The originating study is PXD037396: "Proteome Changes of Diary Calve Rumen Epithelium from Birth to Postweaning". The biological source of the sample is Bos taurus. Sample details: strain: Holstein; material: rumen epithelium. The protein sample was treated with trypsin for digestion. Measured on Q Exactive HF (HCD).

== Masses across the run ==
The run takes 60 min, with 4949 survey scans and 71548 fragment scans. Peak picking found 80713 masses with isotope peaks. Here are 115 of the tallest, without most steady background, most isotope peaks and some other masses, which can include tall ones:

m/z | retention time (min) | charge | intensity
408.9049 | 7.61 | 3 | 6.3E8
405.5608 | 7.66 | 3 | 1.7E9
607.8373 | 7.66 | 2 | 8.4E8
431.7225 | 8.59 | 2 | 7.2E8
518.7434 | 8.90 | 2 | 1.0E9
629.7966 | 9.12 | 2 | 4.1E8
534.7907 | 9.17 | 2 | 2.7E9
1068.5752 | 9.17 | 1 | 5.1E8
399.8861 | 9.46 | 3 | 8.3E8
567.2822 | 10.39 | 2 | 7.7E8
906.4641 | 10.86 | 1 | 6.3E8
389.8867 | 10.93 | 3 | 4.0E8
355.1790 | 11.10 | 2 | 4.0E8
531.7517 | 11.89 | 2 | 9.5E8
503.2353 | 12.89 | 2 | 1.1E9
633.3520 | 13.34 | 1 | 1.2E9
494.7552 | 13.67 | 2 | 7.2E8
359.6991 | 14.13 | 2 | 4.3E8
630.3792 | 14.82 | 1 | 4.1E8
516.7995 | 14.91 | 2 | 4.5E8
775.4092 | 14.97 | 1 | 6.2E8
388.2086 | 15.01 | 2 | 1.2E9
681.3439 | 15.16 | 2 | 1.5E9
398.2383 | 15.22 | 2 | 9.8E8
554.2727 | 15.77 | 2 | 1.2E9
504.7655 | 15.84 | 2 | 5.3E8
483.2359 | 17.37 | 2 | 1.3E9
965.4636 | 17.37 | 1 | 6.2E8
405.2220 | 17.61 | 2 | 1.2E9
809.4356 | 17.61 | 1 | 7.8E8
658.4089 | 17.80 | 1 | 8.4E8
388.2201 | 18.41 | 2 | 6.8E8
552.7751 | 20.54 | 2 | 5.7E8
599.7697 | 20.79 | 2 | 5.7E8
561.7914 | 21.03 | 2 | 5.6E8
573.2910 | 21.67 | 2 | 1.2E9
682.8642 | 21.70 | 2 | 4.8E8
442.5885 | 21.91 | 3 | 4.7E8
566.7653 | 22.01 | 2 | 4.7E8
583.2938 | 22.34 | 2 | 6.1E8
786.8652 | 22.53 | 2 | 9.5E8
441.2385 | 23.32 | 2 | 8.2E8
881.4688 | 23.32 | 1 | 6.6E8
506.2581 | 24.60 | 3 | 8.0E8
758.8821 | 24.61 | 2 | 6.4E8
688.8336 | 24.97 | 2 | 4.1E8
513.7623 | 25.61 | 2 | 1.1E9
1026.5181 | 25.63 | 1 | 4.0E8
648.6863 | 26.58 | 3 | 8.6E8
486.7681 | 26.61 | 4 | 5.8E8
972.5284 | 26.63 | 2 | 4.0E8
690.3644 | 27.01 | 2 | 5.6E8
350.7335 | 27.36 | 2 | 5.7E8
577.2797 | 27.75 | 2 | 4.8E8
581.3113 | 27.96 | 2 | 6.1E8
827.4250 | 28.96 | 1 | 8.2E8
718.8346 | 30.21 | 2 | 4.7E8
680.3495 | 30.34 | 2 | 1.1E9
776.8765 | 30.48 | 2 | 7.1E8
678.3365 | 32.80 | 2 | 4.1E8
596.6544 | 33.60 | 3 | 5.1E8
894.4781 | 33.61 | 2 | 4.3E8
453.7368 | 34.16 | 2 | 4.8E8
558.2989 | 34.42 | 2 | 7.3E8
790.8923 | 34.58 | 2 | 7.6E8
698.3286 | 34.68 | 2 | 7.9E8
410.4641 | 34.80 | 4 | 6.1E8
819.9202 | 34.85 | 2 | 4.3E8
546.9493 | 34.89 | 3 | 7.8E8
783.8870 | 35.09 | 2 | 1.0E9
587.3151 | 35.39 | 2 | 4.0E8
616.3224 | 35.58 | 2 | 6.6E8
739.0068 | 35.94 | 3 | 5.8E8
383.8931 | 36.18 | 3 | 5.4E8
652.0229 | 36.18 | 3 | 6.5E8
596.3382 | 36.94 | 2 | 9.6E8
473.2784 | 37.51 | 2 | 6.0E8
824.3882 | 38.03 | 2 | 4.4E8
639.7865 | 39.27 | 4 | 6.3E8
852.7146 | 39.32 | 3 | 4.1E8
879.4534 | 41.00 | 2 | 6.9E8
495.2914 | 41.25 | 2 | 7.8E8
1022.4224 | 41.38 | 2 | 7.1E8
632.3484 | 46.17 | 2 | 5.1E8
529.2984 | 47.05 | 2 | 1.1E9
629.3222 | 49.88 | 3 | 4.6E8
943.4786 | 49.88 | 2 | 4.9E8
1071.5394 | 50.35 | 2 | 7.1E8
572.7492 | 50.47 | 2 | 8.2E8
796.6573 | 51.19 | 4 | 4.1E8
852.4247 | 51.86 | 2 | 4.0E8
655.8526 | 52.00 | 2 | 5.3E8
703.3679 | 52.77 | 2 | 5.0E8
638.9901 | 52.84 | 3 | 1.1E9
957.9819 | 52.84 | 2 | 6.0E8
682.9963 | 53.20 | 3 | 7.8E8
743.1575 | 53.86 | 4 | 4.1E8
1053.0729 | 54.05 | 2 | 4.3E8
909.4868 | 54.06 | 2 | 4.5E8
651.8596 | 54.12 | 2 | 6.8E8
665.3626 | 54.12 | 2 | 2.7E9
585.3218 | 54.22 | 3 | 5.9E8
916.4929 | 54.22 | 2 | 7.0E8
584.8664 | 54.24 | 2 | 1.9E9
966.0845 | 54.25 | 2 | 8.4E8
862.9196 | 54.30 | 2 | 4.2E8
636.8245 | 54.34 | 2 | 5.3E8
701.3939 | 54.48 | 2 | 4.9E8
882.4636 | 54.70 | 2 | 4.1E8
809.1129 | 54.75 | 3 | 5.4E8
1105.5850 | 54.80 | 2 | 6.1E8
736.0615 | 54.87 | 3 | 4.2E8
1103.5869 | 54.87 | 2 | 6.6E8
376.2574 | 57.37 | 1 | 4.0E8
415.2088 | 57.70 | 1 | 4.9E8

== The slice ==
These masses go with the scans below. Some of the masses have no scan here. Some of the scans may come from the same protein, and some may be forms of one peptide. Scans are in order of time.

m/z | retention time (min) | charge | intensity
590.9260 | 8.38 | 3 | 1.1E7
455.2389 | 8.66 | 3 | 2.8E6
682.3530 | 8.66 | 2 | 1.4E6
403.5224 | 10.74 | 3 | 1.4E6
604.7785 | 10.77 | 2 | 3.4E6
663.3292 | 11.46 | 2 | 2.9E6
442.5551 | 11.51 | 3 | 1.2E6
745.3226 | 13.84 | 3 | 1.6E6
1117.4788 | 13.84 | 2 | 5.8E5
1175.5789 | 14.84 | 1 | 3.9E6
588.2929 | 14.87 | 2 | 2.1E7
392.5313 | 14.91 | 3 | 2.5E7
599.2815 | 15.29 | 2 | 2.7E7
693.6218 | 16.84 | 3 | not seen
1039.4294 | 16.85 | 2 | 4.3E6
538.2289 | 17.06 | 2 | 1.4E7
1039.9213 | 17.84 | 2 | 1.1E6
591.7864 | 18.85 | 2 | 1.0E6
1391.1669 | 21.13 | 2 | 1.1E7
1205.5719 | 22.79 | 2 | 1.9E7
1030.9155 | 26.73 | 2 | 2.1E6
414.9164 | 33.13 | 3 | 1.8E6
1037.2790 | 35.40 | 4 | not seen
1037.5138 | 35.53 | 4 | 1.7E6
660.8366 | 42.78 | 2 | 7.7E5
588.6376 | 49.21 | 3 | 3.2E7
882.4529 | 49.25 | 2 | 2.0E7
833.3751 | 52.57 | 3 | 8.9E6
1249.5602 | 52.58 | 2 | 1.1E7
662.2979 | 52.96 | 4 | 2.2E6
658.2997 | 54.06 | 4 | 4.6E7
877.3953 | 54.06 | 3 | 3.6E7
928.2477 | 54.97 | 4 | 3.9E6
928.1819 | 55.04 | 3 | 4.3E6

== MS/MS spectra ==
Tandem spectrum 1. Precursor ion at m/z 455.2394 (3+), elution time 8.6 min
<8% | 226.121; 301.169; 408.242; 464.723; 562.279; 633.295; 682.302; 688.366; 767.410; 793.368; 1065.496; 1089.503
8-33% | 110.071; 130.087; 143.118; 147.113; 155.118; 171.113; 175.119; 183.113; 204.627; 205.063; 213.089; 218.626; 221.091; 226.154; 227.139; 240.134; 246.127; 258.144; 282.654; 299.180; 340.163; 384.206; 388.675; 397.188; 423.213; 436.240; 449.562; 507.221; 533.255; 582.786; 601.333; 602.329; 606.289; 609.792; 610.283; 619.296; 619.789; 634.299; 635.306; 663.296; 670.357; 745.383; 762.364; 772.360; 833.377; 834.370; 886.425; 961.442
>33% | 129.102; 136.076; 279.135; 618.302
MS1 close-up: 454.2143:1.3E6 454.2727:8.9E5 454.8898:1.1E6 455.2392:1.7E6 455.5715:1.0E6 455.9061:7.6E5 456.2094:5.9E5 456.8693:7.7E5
Matches:
1. KAVEDRFDQQK: 0.90
Peak annotations:
147.113	y1 +K
1065.496	y8
533.255	y8²⁺
582.786	y9²⁺ +V
618.302	y10²⁺ +A
129.102	y1-H2O
130.087	y1-NH3
258.144	y2-NH3
609.792	y10-NH3²⁺
183.113	b2-NH3
449.562	parent-NH3³⁺

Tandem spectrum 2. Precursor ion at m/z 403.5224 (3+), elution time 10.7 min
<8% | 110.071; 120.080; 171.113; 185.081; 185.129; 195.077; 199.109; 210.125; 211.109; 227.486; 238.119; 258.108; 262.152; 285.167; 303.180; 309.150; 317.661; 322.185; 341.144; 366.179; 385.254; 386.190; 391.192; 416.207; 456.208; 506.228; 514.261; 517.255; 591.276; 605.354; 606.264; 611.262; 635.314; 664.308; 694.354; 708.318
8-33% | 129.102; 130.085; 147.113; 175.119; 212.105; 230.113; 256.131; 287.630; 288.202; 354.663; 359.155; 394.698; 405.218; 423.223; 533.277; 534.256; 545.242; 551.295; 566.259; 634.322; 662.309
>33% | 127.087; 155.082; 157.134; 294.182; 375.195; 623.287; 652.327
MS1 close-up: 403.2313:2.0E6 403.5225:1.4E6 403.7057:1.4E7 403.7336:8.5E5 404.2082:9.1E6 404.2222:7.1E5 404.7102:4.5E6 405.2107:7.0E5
Matches:
1. RQMELC(+57.02)ESR: 0.90
Peak annotations:
175.119	y1 +R
262.152	y2 +S
391.192	y3 +E
664.308	y5 +LC(+57.02)
285.167	b2 +RQ
416.207	b3 +M

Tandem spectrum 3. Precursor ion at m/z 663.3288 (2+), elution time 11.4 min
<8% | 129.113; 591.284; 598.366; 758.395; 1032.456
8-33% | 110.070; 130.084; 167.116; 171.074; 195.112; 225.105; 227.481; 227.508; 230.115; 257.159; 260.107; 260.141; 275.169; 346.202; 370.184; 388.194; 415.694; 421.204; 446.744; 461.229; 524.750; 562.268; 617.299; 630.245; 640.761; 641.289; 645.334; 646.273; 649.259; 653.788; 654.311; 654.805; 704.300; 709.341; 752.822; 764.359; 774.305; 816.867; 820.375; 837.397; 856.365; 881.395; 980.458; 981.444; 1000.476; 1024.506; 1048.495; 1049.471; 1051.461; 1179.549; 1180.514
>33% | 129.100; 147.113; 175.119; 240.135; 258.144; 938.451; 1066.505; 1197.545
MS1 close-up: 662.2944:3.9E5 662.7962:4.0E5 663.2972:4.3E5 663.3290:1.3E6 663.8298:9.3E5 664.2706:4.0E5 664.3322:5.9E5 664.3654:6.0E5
Matches:
1. KMQTQFTDAQK: 0.99
Peak annotations:
147.113	y1 +K
275.169	y2 +Q
346.202	y3 +A
461.229	y4 +D
562.268	y5 +T
709.341	y6 +F
837.397	y7 +Q
938.451	y8 +T
1066.505	y9 +Q
1197.545	y10 +M
260.141	b2 +KM
388.194	b3 +Q
617.299	b5 +TQ
764.359	b6 +F
980.458	b8 +TD
1051.461	b9 +A
1179.549	b10 +Q
129.100	y1-H2O
130.084	y1-NH3
257.159	y2-H2O
258.144	y2-NH3
820.375	y7-NH3
1048.495	y9-H2O
1049.471	y9-NH3
524.750	y9-H2O²⁺
1180.514	y10-NH3
370.184	b3-H2O
654.311	parent-H2O²⁺
654.805	parent-NH3²⁺

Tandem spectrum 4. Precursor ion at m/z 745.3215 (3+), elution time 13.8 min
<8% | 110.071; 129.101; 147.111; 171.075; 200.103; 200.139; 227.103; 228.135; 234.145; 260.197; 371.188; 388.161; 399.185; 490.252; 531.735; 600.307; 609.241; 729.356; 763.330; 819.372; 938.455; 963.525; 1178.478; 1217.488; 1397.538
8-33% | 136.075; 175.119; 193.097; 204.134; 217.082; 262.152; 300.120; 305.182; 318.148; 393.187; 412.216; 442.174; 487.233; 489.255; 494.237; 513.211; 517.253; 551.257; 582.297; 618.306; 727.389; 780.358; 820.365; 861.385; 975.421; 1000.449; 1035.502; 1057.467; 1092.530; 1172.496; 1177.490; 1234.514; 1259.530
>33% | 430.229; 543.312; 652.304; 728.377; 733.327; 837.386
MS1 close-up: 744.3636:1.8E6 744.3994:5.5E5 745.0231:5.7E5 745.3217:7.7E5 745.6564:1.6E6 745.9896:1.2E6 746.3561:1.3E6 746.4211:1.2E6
Matches:
1. RC(+57.02)TVTDQNSDGYGQTGTMSR: 0.99
Peak annotations:
175.119	y1 +R
262.152	y2 +S
393.187	y3 +M
494.237	y4 +T
551.257	y5 +G
652.304	y6 +T
780.358	y7 +Q
837.386	y8 +G
1000.449	y9 +Y
1057.467	y10 +G
1172.496	y11 +D
1259.530	y12 +S
517.253	b4
618.306	b5 +T
733.327	b6 +D
861.385	b7 +Q
975.421	b8 +N
531.735	b9²⁺ +S
1177.490	b10 +D
1234.514	b11 +G
318.148	y6-NH3²⁺
763.330	y7-NH3
819.372	y8-H2O
820.365	y8-NH3
1217.488	b11-NH3
609.241	b11-NH3²⁺
489.255	a4
217.082	internal-TD
136.075	immonium Y

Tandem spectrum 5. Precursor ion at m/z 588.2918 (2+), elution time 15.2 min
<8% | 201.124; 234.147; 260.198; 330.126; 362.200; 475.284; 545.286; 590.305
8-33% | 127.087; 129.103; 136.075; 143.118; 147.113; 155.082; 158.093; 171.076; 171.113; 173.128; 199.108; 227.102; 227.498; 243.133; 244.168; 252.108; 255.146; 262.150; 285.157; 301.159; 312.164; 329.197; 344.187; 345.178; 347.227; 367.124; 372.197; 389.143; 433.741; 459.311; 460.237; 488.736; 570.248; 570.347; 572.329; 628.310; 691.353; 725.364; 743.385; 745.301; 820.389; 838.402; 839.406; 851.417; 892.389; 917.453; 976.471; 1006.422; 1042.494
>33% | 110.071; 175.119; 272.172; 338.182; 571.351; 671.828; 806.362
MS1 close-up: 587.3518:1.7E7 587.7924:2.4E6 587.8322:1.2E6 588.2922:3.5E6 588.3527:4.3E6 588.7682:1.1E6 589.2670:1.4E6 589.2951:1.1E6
Matches:
1. SIHNTIGDYR: 0.98
Peak annotations:
175.119	y1 +R
312.164	y5²⁺
201.124	b2 +SI
338.182	b3 +H
838.402	b8
158.093	y1-NH3
820.389	b8-H2O
173.128	a2
110.071	immonium H
136.075	immonium Y

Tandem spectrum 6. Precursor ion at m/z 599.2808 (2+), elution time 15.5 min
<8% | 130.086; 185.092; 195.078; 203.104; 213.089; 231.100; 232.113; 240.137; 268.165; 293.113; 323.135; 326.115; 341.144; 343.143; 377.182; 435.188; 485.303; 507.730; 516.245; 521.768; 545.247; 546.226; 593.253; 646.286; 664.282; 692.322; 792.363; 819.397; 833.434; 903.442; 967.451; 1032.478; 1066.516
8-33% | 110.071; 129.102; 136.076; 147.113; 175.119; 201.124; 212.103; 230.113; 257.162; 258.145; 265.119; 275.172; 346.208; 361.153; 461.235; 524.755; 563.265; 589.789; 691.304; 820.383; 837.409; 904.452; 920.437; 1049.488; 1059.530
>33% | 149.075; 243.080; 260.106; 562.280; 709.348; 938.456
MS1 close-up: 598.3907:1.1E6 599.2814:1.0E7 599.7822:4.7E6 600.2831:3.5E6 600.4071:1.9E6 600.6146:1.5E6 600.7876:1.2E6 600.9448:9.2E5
Against scan 3, this peptide measures about 128.10 Da lighter. The peaks in common include scan 3's y2, y3, y4, y5, y6, y7, y8 and y9.
Matches:
1. MQTQFTDAQK: 0.99
Peak annotations:
147.113	y1 +K
275.172	y2 +Q
346.208	y3 +A
461.235	y4 +D
562.280	y5 +T
709.348	y6 +F
837.409	y7 +Q
938.456	y8 +T
1066.516	y9 +Q
260.106	b2 +MQ
361.153	b3 +T
129.102	y1-H2O
130.086	y1-NH3
257.162	y2-H2O
258.145	y2-NH3
692.322	y6-NH3
819.397	y7-H2O
820.383	y7-NH3
920.437	y8-H2O
1049.488	y9-NH3
524.755	y9-H2O²⁺
243.080	b2-NH3
343.143	b3-H2O
232.113	a2
212.103	internal-QT-H2O
230.113	internal-QT
377.182	internal-TQF
435.188	internal-FTDA

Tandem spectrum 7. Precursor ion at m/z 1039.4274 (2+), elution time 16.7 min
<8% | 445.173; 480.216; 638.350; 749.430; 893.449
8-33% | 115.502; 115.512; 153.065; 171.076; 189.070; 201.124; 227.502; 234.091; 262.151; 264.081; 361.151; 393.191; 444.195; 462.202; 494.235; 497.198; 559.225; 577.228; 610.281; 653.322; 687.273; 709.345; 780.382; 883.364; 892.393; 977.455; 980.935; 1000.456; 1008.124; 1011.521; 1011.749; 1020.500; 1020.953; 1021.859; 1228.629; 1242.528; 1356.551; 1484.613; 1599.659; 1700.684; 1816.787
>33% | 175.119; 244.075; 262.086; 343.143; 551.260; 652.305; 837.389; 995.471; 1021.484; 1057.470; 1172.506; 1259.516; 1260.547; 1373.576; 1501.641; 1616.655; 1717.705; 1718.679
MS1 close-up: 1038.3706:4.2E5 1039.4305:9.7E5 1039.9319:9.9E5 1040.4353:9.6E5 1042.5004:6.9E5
Relative to scan 4, the neutral mass is about 156.10 Da lighter. Shared peaks include scan 4's y4, y5, y6, y8, y9, y10, y11 and y12. Moved by the same mass: that scan's b4 to 361.151 (b3 here), b5 to 462.202 (b4 here), b6 to 577.228 (b5 here).
Matches:
1. C(+57.02)TVTDQNSDGYGQTGTMSR: 0.99
Peak annotations:
175.119	y1 +R
262.151	y2 +S
393.191	y3 +M
494.235	y4 +T
551.260	y5 +G
652.305	y6 +T
837.389	y8 +GQ
1000.456	y9 +Y
1057.470	y10 +G
1172.506	y11 +D
1259.516	y12 +S
1373.576	y13 +N
1501.641	y14 +Q
1616.655	y15 +D
1717.705	y16 +T
1816.787	y17 +V
262.086	b2 +C(+57.02)T
361.151	b3 +V
462.202	b4 +T
577.228	b5 +D
1356.551	y13-NH3
1484.613	y14-NH3
1599.659	y15-NH3
1700.684	y16-NH3
244.075	b2-H2O
343.143	b3-H2O
444.195	b4-H2O
559.225	b5-H2O
687.273	b6-H2O
234.091	a2
201.124	internal-TV

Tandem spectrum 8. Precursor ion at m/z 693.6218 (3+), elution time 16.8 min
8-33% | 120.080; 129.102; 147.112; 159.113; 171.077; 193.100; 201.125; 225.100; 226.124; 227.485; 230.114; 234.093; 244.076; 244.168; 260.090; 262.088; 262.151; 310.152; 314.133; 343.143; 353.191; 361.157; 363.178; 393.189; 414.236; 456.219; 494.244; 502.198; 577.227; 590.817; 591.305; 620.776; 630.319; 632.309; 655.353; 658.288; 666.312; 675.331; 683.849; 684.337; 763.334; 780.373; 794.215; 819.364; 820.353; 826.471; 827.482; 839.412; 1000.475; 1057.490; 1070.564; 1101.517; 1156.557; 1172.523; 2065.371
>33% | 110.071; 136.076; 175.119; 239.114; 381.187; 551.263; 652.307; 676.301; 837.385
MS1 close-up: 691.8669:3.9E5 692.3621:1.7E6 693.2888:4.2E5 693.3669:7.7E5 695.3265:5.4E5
Matches:
1. C(+57.02)TVTDQNSDGYGQTGTMSR isolated at M+1: 0.90
2. C(+57.02)TVTDQN(+0.98)SDGYGQTGTMSR: 0.05
Peak annotations (first sequence):
175.119	y1 +R
262.151	y2 +S
393.189	y3 +M
494.244	y4 +T
551.263	y5 +G
652.307	y6 +T
780.373	y7 +Q
837.385	y8 +G
1000.475	y9 +Y
1057.490	y10 +G
1172.523	y11 +D
262.088	b2 +C(+57.02)T
361.157	b3 +V
577.227	b5 +TD
239.114	y4-NH3²⁺
763.334	y7-NH3
819.364	y8-H2O
820.353	y8-NH3
244.076	b2-H2O
343.143	b3-H2O
234.093	a2
201.125	internal-TV
230.114	internal-QT
260.090	internal-SDG
136.076	immonium Y

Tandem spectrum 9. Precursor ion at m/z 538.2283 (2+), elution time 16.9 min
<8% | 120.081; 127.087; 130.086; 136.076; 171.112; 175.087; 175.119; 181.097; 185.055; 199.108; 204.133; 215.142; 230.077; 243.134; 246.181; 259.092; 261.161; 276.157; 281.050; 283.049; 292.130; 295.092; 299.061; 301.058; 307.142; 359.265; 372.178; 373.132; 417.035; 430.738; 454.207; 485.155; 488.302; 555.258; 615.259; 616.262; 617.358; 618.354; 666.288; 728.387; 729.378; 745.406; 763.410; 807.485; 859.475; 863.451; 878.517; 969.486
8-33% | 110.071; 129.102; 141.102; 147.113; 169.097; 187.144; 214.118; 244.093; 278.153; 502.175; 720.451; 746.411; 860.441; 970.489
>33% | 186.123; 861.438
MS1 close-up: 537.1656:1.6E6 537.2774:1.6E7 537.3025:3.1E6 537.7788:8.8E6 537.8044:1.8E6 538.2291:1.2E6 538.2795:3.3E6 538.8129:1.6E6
Matches:
1. DNYQTFC(+57.02)K: 0.90
Peak annotations:
147.113	y1 +K
307.142	y2 +C(+57.02)
454.207	y3 +F
555.258	y4 +T
230.077	b2 +DN
129.102	y1-H2O
130.086	y1-NH3
666.288	y5-NH3
120.081	immonium F
136.076	immonium Y

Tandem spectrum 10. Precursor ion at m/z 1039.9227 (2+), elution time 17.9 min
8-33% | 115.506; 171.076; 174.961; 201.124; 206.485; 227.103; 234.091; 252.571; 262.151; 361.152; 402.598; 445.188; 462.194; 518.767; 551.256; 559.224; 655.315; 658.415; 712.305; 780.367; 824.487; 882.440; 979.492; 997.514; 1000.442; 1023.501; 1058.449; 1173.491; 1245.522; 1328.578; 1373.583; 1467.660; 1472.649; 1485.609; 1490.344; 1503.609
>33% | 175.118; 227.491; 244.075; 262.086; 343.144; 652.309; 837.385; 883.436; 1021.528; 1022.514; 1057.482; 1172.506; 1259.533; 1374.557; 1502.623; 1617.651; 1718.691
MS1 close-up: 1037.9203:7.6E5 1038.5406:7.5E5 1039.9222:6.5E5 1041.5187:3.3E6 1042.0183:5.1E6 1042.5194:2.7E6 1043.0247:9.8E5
Compared with scan 7, this peptide measures about 0.99 Da heavier. Recurring here: that scan's y2, y5, y6, y8, y9, y10, y11 and y12. Moved by the same mass: scan 7's y13 to 1374.557, y14 to 1502.623, y15 to 1617.651, y16 to 1718.691.
Matches:
1. C(+57.02)TVTDQN(+0.98)SDGYGQTGTMSR: 0.90
2. C(+57.02)TVTDQ(+0.98)NSDGYGQTGTMSR: 0.05
Peak annotations (first sequence):
175.118	y1 +R
262.151	y2 +S
551.256	y5 +GTM
652.309	y6 +T
780.367	y7 +Q
837.385	y8 +G
1000.442	y9 +Y
1057.482	y10 +G
1172.506	y11 +D
1259.533	y12 +S
1374.557	y13 +N(+0.98)
1502.623	y14 +Q
1617.651	y15 +D
1718.691	y16 +T
262.086	b2 +C(+57.02)T
361.152	b3 +V
462.194	b4 +T
1485.609	y14-NH3
244.075	b2-H2O
343.144	b3-H2O
559.224	b5-H2O
234.091	a2
201.124	internal-TV

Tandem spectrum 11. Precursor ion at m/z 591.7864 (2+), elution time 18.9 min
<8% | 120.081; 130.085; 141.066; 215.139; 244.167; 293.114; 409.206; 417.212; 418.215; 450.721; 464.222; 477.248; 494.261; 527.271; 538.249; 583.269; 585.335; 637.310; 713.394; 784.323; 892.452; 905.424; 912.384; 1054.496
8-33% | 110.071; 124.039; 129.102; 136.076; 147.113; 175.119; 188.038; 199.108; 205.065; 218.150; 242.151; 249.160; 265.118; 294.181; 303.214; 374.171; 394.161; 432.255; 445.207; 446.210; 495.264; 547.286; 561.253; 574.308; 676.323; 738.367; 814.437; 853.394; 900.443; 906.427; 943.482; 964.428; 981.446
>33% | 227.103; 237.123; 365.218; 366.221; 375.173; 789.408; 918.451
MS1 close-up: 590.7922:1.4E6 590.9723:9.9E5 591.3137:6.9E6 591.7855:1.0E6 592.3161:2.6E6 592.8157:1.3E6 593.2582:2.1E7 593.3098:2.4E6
Matches:
1. TYEIEDEKR: 0.99
Peak annotations:
175.119	y1 +R
303.214	y2 +K
432.255	y3 +E
547.286	y4 +D
676.323	y5 +E
789.408	y6 +I
918.451	y7 +E
265.118	b2 +TY
394.161	b3 +E
900.443	y7-H2O
450.721	y7-H2O²⁺
237.123	a2
583.269	parent-NH3²⁺
136.076	immonium Y

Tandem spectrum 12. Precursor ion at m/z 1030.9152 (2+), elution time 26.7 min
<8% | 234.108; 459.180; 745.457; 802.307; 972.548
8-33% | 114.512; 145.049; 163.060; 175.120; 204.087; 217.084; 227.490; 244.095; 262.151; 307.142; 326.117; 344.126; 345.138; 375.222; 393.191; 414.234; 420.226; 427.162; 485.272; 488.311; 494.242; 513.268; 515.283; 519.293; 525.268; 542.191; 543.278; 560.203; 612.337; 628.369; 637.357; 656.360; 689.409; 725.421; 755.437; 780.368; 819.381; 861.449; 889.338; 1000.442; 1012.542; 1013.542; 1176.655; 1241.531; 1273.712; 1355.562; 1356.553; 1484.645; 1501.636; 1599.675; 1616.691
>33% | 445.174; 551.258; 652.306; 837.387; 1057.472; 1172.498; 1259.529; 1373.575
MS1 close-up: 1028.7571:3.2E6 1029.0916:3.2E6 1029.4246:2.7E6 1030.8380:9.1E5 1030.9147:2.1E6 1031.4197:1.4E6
Relative to scan 7, this peptide measures about 17.02 Da lighter. Recurring here: scan 7's y6, y8, y9, y10, y11, y12, y13 and y14. Moved by the same mass: that scan's b3 to 344.126, b4 to 445.174, b5 to 560.203.
Matches:
1. C(+39.99)TVTDQNSDGYGQTGTMSR: 0.70
Peak annotations:
175.120	y1 +R
262.151	y2 +S
393.191	y3 +M
494.242	y4 +T
551.258	y5 +G
652.306	y6 +T
780.368	y7 +Q
837.387	y8 +G
1000.442	y9 +Y
1057.472	y10 +G
1172.498	y11 +D
1259.529	y12 +S
1373.575	y13 +N
1501.636	y14 +Q
344.126	b3 +C(+39.99)TV
445.174	b4 +T
560.203	b5 +D
802.307	b7 +QN
889.338	b8 +S
819.381	y8-H2O
1241.531	y12-H2O
1355.562	y13-H2O
1356.553	y13-NH3
326.117	b3-H2O
427.162	b4-H2O
542.191	b5-H2O
217.084	internal-TD
244.095	internal-DQ
345.138	internal-TDQ
459.180	internal-TDQN

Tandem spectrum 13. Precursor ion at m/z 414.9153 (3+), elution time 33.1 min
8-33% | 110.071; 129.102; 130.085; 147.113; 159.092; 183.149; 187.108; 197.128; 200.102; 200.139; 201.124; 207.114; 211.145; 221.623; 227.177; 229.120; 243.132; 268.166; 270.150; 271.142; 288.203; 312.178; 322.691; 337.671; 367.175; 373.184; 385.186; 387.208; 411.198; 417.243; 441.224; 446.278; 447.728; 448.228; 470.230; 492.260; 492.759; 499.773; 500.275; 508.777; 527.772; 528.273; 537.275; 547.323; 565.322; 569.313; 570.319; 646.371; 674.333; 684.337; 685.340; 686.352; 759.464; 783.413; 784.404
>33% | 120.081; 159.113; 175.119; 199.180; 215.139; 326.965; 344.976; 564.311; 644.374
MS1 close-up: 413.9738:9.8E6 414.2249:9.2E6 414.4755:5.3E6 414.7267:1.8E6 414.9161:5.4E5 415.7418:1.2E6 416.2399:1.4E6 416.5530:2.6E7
Matches:
1. LLEQIKELEK: 0.90
Peak annotations:
147.113	y1 +K
646.371	y5
759.464	y6 +I
508.777	y8²⁺ +EQ
565.322	y9²⁺ +L
227.177	b2 +LL
129.102	y1-H2O
130.085	y1-NH3
500.275	y4-H2O
499.773	y8-H2O²⁺
199.180	a2

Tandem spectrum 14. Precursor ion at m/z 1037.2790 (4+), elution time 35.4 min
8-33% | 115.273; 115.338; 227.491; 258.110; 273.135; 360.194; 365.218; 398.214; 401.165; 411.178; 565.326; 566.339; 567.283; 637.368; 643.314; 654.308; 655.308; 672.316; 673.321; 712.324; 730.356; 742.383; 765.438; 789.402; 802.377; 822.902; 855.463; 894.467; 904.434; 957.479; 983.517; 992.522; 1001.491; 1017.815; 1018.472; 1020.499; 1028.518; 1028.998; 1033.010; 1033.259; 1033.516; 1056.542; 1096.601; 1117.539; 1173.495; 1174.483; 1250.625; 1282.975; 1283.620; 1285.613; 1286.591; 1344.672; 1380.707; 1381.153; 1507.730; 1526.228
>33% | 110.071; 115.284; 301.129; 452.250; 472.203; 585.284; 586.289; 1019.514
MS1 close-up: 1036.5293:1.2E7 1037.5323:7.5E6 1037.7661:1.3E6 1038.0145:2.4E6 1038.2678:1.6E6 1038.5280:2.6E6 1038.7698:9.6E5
Matches:
1. HYQTLVIQLPGHPQHQTVTTTEITHLGTC(+57.02)QDVNHNK: 0.60
Peak annotations:
398.214	y3 +HNK
1285.613	y11
301.129	b2 +HY
643.314	b5 +QTL
742.383	b6 +V
855.463	b7 +I
983.517	b8 +Q
1096.601	b9 +L
411.178	b3-H2O
273.135	a2
1033.010	parent-NH3⁴⁺
110.071	immonium H
1033.259	parent-NH3⁴⁺ M+1
1033.516	parent-NH3⁴⁺ M+2

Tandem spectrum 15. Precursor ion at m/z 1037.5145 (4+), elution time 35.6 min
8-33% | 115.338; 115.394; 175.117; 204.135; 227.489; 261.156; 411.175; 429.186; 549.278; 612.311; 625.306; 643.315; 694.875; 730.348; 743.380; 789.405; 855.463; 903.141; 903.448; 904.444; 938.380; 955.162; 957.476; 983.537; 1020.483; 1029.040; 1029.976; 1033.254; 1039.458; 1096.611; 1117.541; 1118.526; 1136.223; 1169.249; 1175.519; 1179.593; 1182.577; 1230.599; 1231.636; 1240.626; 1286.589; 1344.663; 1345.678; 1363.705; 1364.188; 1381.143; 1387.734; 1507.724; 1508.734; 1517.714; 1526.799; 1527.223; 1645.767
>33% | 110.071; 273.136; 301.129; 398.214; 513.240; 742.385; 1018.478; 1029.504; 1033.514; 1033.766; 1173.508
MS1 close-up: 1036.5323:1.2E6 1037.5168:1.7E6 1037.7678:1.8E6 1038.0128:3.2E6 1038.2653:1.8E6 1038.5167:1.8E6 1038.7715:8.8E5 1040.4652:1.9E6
Matches:
1. HYQTLVIQLPGHPQHQTVTTTEITHLGTC(+57.02)QDVN(+0.98)HNK: 0.90
Peak annotations:
261.156	y2 +NK
398.214	y3 +H
513.240	y4 +N(+0.98)
612.311	y5 +V
1173.508	y10
1286.589	y11 +L
301.129	b2 +HY
429.186	b3 +Q
643.315	b5 +TL
742.385	b6 +V
855.463	b7 +I
983.537	b8 +Q
1096.611	b9 +L
1387.734	b12 +PGH
1517.714	y27-NH3²⁺
411.175	b3-H2O
625.306	b5-H2O
273.136	a2
1033.254	parent-NH3⁴⁺
110.071	immonium H
1033.514	parent-NH3⁴⁺ M+1
1033.766	parent-NH3⁴⁺ M+2

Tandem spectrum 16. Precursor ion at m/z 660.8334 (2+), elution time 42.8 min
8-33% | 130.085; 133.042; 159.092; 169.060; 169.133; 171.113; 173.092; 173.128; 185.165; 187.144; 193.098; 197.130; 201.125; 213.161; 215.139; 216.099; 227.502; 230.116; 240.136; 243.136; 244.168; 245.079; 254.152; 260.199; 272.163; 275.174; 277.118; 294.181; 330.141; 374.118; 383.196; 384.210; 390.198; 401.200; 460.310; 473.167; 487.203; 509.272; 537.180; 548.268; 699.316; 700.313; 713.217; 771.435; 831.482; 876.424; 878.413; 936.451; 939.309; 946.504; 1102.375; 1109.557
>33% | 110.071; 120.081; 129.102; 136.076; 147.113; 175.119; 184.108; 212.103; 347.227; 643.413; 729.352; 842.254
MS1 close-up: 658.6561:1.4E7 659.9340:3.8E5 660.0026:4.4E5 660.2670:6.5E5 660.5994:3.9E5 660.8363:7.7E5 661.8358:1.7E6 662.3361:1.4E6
Matches:
1. (+26.02)-ANYDEEIISLK: 0.80
Peak annotations:
147.113	y1 +K
260.199	y2 +L
347.227	y3 +S
460.310	y4 +I
831.482	y7 +EEI
946.504	y8 +D
1109.557	y9 +Y
212.103	b2 +(+26.02)-AN
129.102	y1-H2O
130.085	y1-NH3
473.167	b4-NH3
184.108	a2
374.118	internal-DEE
487.203	internal-DEEI
537.180	internal-YDEE
136.076	immonium Y

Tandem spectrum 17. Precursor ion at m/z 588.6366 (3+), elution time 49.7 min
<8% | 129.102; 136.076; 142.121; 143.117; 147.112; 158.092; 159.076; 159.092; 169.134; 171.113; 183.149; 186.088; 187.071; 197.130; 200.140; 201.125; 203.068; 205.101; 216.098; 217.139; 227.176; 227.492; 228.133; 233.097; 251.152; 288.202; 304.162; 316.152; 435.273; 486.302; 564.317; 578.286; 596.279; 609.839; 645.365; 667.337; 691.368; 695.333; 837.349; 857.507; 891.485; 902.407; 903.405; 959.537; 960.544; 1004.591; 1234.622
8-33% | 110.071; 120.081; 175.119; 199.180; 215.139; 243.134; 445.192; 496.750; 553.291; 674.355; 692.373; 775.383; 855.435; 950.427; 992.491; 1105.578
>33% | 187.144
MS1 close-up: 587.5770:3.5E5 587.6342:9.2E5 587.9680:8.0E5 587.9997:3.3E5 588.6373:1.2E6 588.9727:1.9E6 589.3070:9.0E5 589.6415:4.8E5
Matches:
1. TISDLELHYQEFIR: 0.99
Peak annotations:
175.119	y1 +R
288.202	y2 +I
435.273	y3 +F
564.317	y4 +E
692.373	y5 +Q
855.435	y6 +Y
992.491	y7 +H
496.750	y7²⁺
1105.578	y8 +L
553.291	y8²⁺
1234.622	y9 +E
674.355	y10²⁺ +L
775.383	y12²⁺ +SD
215.139	b2 +TI
158.092	y1-NH3
197.130	b2-H2O
187.144	a2
201.125	internal-IS
203.068	internal-SD
243.134	internal-LE
251.152	internal-LH
316.152	internal-ISD
445.192	internal-SDLE
110.071	immonium H
120.081	immonium F
136.076	immonium Y

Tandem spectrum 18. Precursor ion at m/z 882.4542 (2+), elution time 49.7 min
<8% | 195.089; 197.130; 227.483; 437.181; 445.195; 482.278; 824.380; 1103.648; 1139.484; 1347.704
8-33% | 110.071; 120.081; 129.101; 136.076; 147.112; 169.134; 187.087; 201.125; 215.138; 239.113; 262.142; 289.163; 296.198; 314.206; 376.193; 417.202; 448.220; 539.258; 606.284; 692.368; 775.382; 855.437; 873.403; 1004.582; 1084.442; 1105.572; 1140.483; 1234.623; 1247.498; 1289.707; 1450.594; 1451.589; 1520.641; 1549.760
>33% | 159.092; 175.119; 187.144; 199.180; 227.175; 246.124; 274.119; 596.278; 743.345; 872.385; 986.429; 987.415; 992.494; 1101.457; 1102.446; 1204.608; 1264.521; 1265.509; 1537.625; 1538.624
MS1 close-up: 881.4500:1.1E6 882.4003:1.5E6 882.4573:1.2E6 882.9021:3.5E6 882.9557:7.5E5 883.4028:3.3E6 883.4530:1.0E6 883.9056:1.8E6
The same neutral mass as scan 17, at another charge and at about the same time. The peaks in common include that scan's b2, y1, y5, y6, y7, y8, y9 and y12²⁺.
Matches:
1. TISDLELHYQEFIR: 0.99
Peak annotations:
175.119	y1 +R
692.368	y5
855.437	y6 +Y
992.494	y7 +H
1105.572	y8 +L
1234.623	y9 +E
1347.704	y10 +L
1549.760	y12 +SD
775.382	y12²⁺
215.138	b2 +TI
417.202	b4 +SD
197.130	b2-H2O
187.144	a2
110.071	immonium H
120.081	immonium F
136.076	immonium Y
Looks chimeric with: LISWYDNEFGYSNR, 2+, precursor 882.40. Ions: b2 227.175, y2 289.163, b3 314.206, y3 376.193, y4 539.258, y5 596.278, y6 743.345, y7 872.385, y8 986.429, y9 1101.457, y10 1264.521, y11 1450.594, y12 1537.625

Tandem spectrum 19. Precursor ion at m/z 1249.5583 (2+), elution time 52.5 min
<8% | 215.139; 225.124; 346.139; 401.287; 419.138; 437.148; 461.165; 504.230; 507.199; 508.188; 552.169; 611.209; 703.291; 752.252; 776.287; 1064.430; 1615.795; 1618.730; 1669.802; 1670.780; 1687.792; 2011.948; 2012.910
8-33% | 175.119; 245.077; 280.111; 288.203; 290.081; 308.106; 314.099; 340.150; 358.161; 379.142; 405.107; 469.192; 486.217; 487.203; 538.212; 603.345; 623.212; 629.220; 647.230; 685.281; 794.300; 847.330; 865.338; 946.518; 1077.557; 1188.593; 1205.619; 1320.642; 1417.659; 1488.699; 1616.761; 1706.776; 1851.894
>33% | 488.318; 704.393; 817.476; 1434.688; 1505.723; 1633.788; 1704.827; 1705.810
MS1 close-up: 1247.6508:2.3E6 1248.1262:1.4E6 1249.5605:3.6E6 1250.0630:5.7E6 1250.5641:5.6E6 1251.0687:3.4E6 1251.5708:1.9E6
Matches:
1. ELDEC(+57.02)FAQANDQMEITDSLIR: 0.99
Peak annotations:
175.119	y1 +R
288.203	y2 +I
401.287	y3 +L
488.318	y4 +S
603.345	y5 +D
704.393	y6 +T
817.476	y7 +I
946.518	y8 +E
1077.557	y9 +M
1205.619	y10 +Q
1320.642	y11 +D
1434.688	y12 +N
1505.723	y13 +A
1633.788	y14 +Q
1704.827	y15 +A
1851.894	y16 +F
358.161	b3 +ELD
487.203	b4 +E
647.230	b5 +C(+57.02)
794.300	b6 +F
865.338	b7 +A
1064.430	b9 +QA
1188.593	y10-NH3
1417.659	y12-NH3
1488.699	y13-NH3
1616.761	y14-NH3
1687.792	y15-NH3
225.124	b2-H2O
340.150	b3-H2O
469.192	b4-H2O
629.220	b5-H2O
776.287	b6-H2O
847.330	b7-H2O
215.139	a2
245.077	internal-DE
280.111	internal-C(+57.02)F-CO
290.081	internal-EC(+57.02)
308.106	internal-C(+57.02)F
379.142	internal-C(+57.02)FA
405.107	internal-DEC(+57.02)
419.138	internal-EC(+57.02)F-H2O
437.148	internal-EC(+57.02)F
507.199	internal-C(+57.02)FAQ
508.188	internal-EC(+57.02)FA

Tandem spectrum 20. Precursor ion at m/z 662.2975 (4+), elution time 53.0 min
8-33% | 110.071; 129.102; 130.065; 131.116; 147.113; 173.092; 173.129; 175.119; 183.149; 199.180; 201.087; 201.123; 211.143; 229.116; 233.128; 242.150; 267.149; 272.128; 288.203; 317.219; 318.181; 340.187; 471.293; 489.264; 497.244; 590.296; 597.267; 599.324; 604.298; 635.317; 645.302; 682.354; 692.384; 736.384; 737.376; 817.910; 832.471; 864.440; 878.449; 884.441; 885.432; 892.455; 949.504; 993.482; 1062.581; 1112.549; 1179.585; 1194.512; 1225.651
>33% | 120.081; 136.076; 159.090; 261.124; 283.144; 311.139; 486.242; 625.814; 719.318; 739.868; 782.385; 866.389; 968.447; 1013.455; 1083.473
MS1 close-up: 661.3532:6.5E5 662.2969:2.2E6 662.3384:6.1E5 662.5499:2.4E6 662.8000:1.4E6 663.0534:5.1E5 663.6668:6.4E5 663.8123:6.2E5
Matches:
1. AEM(+15.99)DMMTWGVDLASVEQHISSHR: 0.35
2. AEMDMM(+15.99)TWGVDLASVEQHISSHR: 0.35
3. AEMDM(+15.99)MTWGVDLASVEQHISSHR: 0.30
Peak annotations (first sequence):
175.119	y1 +R
486.242	y4 +SSH
599.324	y5 +I
736.384	y6 +H
864.440	y7 +Q
993.482	y8 +E
497.244	y8²⁺
1179.585	y10 +SV
590.296	y10²⁺
625.814	y11²⁺ +A
682.354	y12²⁺ +L
739.868	y13²⁺ +D
817.910	y15²⁺ +GV
201.087	b2 +AE
173.092	a2
110.071	immonium H
159.090	immonium W

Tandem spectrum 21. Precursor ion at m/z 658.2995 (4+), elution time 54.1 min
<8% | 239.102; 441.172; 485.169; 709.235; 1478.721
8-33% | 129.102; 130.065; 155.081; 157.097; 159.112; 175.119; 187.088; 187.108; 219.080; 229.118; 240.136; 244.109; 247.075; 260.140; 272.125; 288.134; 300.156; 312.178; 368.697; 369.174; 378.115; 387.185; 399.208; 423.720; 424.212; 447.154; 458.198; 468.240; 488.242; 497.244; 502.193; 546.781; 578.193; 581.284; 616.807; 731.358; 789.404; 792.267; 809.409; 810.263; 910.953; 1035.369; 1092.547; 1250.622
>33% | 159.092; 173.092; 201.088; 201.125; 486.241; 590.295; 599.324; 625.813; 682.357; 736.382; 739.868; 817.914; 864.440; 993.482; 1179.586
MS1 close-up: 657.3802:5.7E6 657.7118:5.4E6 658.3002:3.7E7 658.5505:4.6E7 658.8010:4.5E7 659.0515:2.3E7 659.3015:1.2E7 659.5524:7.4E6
Matches:
1. AEMDMMTWGVDLASVEQHISSHR: 0.99
Peak annotations:
175.119	y1 +R
312.178	y2 +H
399.208	y3 +S
486.241	y4 +S
599.324	y5 +I
736.382	y6 +H
368.697	y6²⁺
864.440	y7 +Q
993.482	y8 +E
497.244	y8²⁺
1092.547	y9 +V
546.781	y9²⁺
1179.586	y10 +S
590.295	y10²⁺
1250.622	y11 +A
625.813	y11²⁺
682.357	y12²⁺ +L
1478.721	y13 +D
739.868	y13²⁺
789.404	y14²⁺ +V
817.914	y15²⁺ +G
910.953	y16²⁺ +W
201.088	b2 +AE
447.154	b4 +MD
578.193	b5 +M
709.235	b6 +M
423.720	y7-H2O²⁺
424.212	y7-NH3²⁺
488.242	y8-H2O²⁺
581.284	y10-H2O²⁺
616.807	y11-H2O²⁺
731.358	y13-NH3²⁺
792.267	b7-H2O
1035.369	b9-H2O
173.092	a2
129.102	internal-GV-CO
157.097	internal-GV
159.112	internal-SV-CO
187.108	internal-SV
201.125	internal-IS
219.080	internal-MD-CO
229.118	internal-DL
244.109	internal-WG
247.075	internal-MD
260.140	internal-TW-CO
272.125	internal-GVD
288.134	internal-TW
300.156	internal-DLA
378.115	internal-MDM
387.185	internal-DLAS
159.092	immonium W

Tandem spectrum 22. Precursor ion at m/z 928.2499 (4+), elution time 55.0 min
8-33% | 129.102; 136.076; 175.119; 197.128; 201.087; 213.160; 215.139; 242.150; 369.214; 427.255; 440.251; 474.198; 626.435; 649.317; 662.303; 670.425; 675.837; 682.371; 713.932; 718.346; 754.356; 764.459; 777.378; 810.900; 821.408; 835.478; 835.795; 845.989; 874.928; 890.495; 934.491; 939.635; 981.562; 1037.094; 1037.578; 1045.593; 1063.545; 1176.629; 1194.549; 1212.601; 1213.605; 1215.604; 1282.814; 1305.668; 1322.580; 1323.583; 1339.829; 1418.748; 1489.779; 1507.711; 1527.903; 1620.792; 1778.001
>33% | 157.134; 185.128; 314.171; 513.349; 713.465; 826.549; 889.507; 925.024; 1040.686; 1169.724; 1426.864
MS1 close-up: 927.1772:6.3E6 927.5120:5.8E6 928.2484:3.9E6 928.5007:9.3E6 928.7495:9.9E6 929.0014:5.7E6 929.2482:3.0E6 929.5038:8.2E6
Matches:
1. IAELC(+57.02)ANSIKDYELQLASYTSGLETLLSIPIKR: 0.99
Peak annotations:
175.119	y1 +R
513.349	y4 +PIK
626.435	y5 +I
713.465	y6 +S
826.549	y7 +L
939.635	y8 +L
1040.686	y9 +T
1169.724	y10 +E
1282.814	y11 +L
1339.829	y12 +G
670.425	y12²⁺
1426.864	y13 +S
713.932	y13²⁺
1527.903	y14 +T
764.459	y14²⁺
845.989	y15²⁺ +Y
1778.001	y16 +S
889.507	y16²⁺
925.024	y17²⁺ +A
981.562	y18²⁺ +L
1045.593	y19²⁺ +Q
185.128	b2 +IA
314.171	b3 +E
427.255	b4 +L
1215.604	b11
1507.711	b13 +YE
754.356	b13²⁺
1620.792	b14 +L
810.900	b14²⁺
874.928	b15²⁺ +Q
157.134	a2
197.128	internal-TL-H2O
201.087	internal-AE
215.139	internal-TL
242.150	internal-LQ
474.198	internal-AELC(+57.02)
136.076	immonium Y

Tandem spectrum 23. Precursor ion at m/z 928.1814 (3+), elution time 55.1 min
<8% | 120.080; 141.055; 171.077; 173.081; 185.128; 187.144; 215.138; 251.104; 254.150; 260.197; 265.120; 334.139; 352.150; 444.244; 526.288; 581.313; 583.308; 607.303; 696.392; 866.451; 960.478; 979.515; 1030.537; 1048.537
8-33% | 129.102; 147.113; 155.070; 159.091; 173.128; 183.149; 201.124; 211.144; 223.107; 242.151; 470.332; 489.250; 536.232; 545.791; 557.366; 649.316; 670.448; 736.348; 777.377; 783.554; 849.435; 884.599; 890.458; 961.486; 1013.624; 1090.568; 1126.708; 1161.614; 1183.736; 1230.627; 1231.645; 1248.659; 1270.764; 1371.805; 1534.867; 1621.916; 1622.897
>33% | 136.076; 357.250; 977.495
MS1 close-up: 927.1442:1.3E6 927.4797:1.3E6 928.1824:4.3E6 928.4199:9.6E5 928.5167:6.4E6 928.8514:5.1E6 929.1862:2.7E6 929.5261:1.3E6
Matches:
1. SIKDYELQLASYTSGLETLLSIPIK: 0.99
Peak annotations:
147.113	y1 +K
260.197	y2 +I
357.250	y3 +P
470.332	y4 +I
557.366	y5 +S
670.448	y6 +L
1013.624	y9 +ETL
1126.708	y10 +L
1183.736	y11 +G
1270.764	y12 +S
1371.805	y13 +T
1534.867	y14 +Y
1621.916	y15 +S
201.124	b2 +SI
444.244	b4 +KD
607.303	b5 +Y
736.348	b6 +E
849.435	b7 +L
977.495	b8 +Q
489.250	b8²⁺
1090.568	b9 +L
545.791	b9²⁺
1161.614	b10 +A
581.313	b10²⁺
1248.659	b11 +S
129.102	y1-H2O
960.478	b8-NH3
1230.627	b11-H2O
1048.537	b19-NH3²⁺
173.128	a2
183.149	internal-IP-CO
185.128	internal-LA
187.144	internal-TL-CO
211.144	internal-IP
215.138	internal-TL
223.107	internal-SY-CO
242.151	internal-LQ
251.104	internal-SY
265.120	internal-YT
334.139	internal-SYT-H2O
352.150	internal-SYT
536.232	internal-KDYE
136.076	immonium Y

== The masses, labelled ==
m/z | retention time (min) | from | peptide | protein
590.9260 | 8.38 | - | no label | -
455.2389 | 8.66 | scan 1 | KAVEDRFDQQK | DSP
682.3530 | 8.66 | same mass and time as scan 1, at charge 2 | KAVEDRFDQQK | DSP
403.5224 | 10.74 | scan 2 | RQMELC(+57.02)ESR | DSP
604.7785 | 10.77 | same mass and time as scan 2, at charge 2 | RQMELC(+57.02)ESR | DSP
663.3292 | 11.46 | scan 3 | KMQTQFTDAQK | DSP
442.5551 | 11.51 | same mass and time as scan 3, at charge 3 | KMQTQFTDAQK | DSP
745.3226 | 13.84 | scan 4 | RC(+57.02)TVTDQNSDGYGQTGTMSR | DSP
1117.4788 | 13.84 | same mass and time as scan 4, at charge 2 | RC(+57.02)TVTDQNSDGYGQTGTMSR | DSP
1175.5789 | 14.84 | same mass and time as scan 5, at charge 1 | SIHNTIGDYR | DSP
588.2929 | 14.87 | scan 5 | SIHNTIGDYR | DSP
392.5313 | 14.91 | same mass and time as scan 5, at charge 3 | SIHNTIGDYR | DSP
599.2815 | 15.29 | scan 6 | MQTQFTDAQK | DSP
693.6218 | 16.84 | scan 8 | C(+57.02)TVTDQNSDGYGQTGTMSR isolated at M+1 | DSP
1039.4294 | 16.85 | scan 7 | C(+57.02)TVTDQNSDGYGQTGTMSR | DSP
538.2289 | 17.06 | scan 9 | DNYQTFC(+57.02)K | DSP
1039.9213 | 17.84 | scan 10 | C(+57.02)TVTDQN(+0.98)SDGYGQTGTMSR (site uncertain) | DSP
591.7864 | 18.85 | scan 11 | TYEIEDEKR | DSP
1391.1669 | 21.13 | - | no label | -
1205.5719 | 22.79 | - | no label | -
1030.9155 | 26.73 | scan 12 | C(+39.99)TVTDQNSDGYGQTGTMSR (uncertain) | DSP, if the peptide is right
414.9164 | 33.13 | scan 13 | LLEQIKELEK | DSP
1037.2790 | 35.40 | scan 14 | HYQTLVIQLPGHPQHQTVTTTEITHLGTC(+57.02)QDVNHNK (uncertain) | DSP, if the peptide is right
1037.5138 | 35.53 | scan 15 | HYQTLVIQLPGHPQHQTVTTTEITHLGTC(+57.02)QDVN(+0.98)HNK | DSP
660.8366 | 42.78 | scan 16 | (+26.02)-ANYDEEIISLK (uncertain) | DSP, if the peptide is right
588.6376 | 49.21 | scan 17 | TISDLELHYQEFIR | DSP
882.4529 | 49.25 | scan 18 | TISDLELHYQEFIR | DSP
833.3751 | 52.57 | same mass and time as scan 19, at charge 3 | ELDEC(+57.02)FAQANDQMEITDSLIR | DSP
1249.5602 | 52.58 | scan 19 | ELDEC(+57.02)FAQANDQMEITDSLIR | DSP
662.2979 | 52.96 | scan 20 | AEM(+15.99)DMMTWGVDLASVEQHISSHR (site uncertain) | DSP
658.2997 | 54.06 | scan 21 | AEMDMMTWGVDLASVEQHISSHR | DSP
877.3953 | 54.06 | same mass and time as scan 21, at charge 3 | AEMDMMTWGVDLASVEQHISSHR | DSP
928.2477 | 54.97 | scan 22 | IAELC(+57.02)ANSIKDYELQLASYTSGLETLLSIPIKR | DSP
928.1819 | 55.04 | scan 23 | SIKDYELQLASYTSGLETLLSIPIK | DSP

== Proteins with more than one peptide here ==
- Scans 1, 2, 3, 4, 5, 6, 7, 8, 9, 10, 11, 13, 15, 17, 18, 19, 20, 21, 22 and 23: 16 peptides of Desmoplakin (DSP, E1BKT9). These scans cover residues 55-74, 116-136, 210-242, 424-433, 589-602, 617-663, 687-695, 903-910, 960-992, 1125-1133 and 1136-1146 of its 2889 residues. Scans 12, 14 and 16 may belong here too.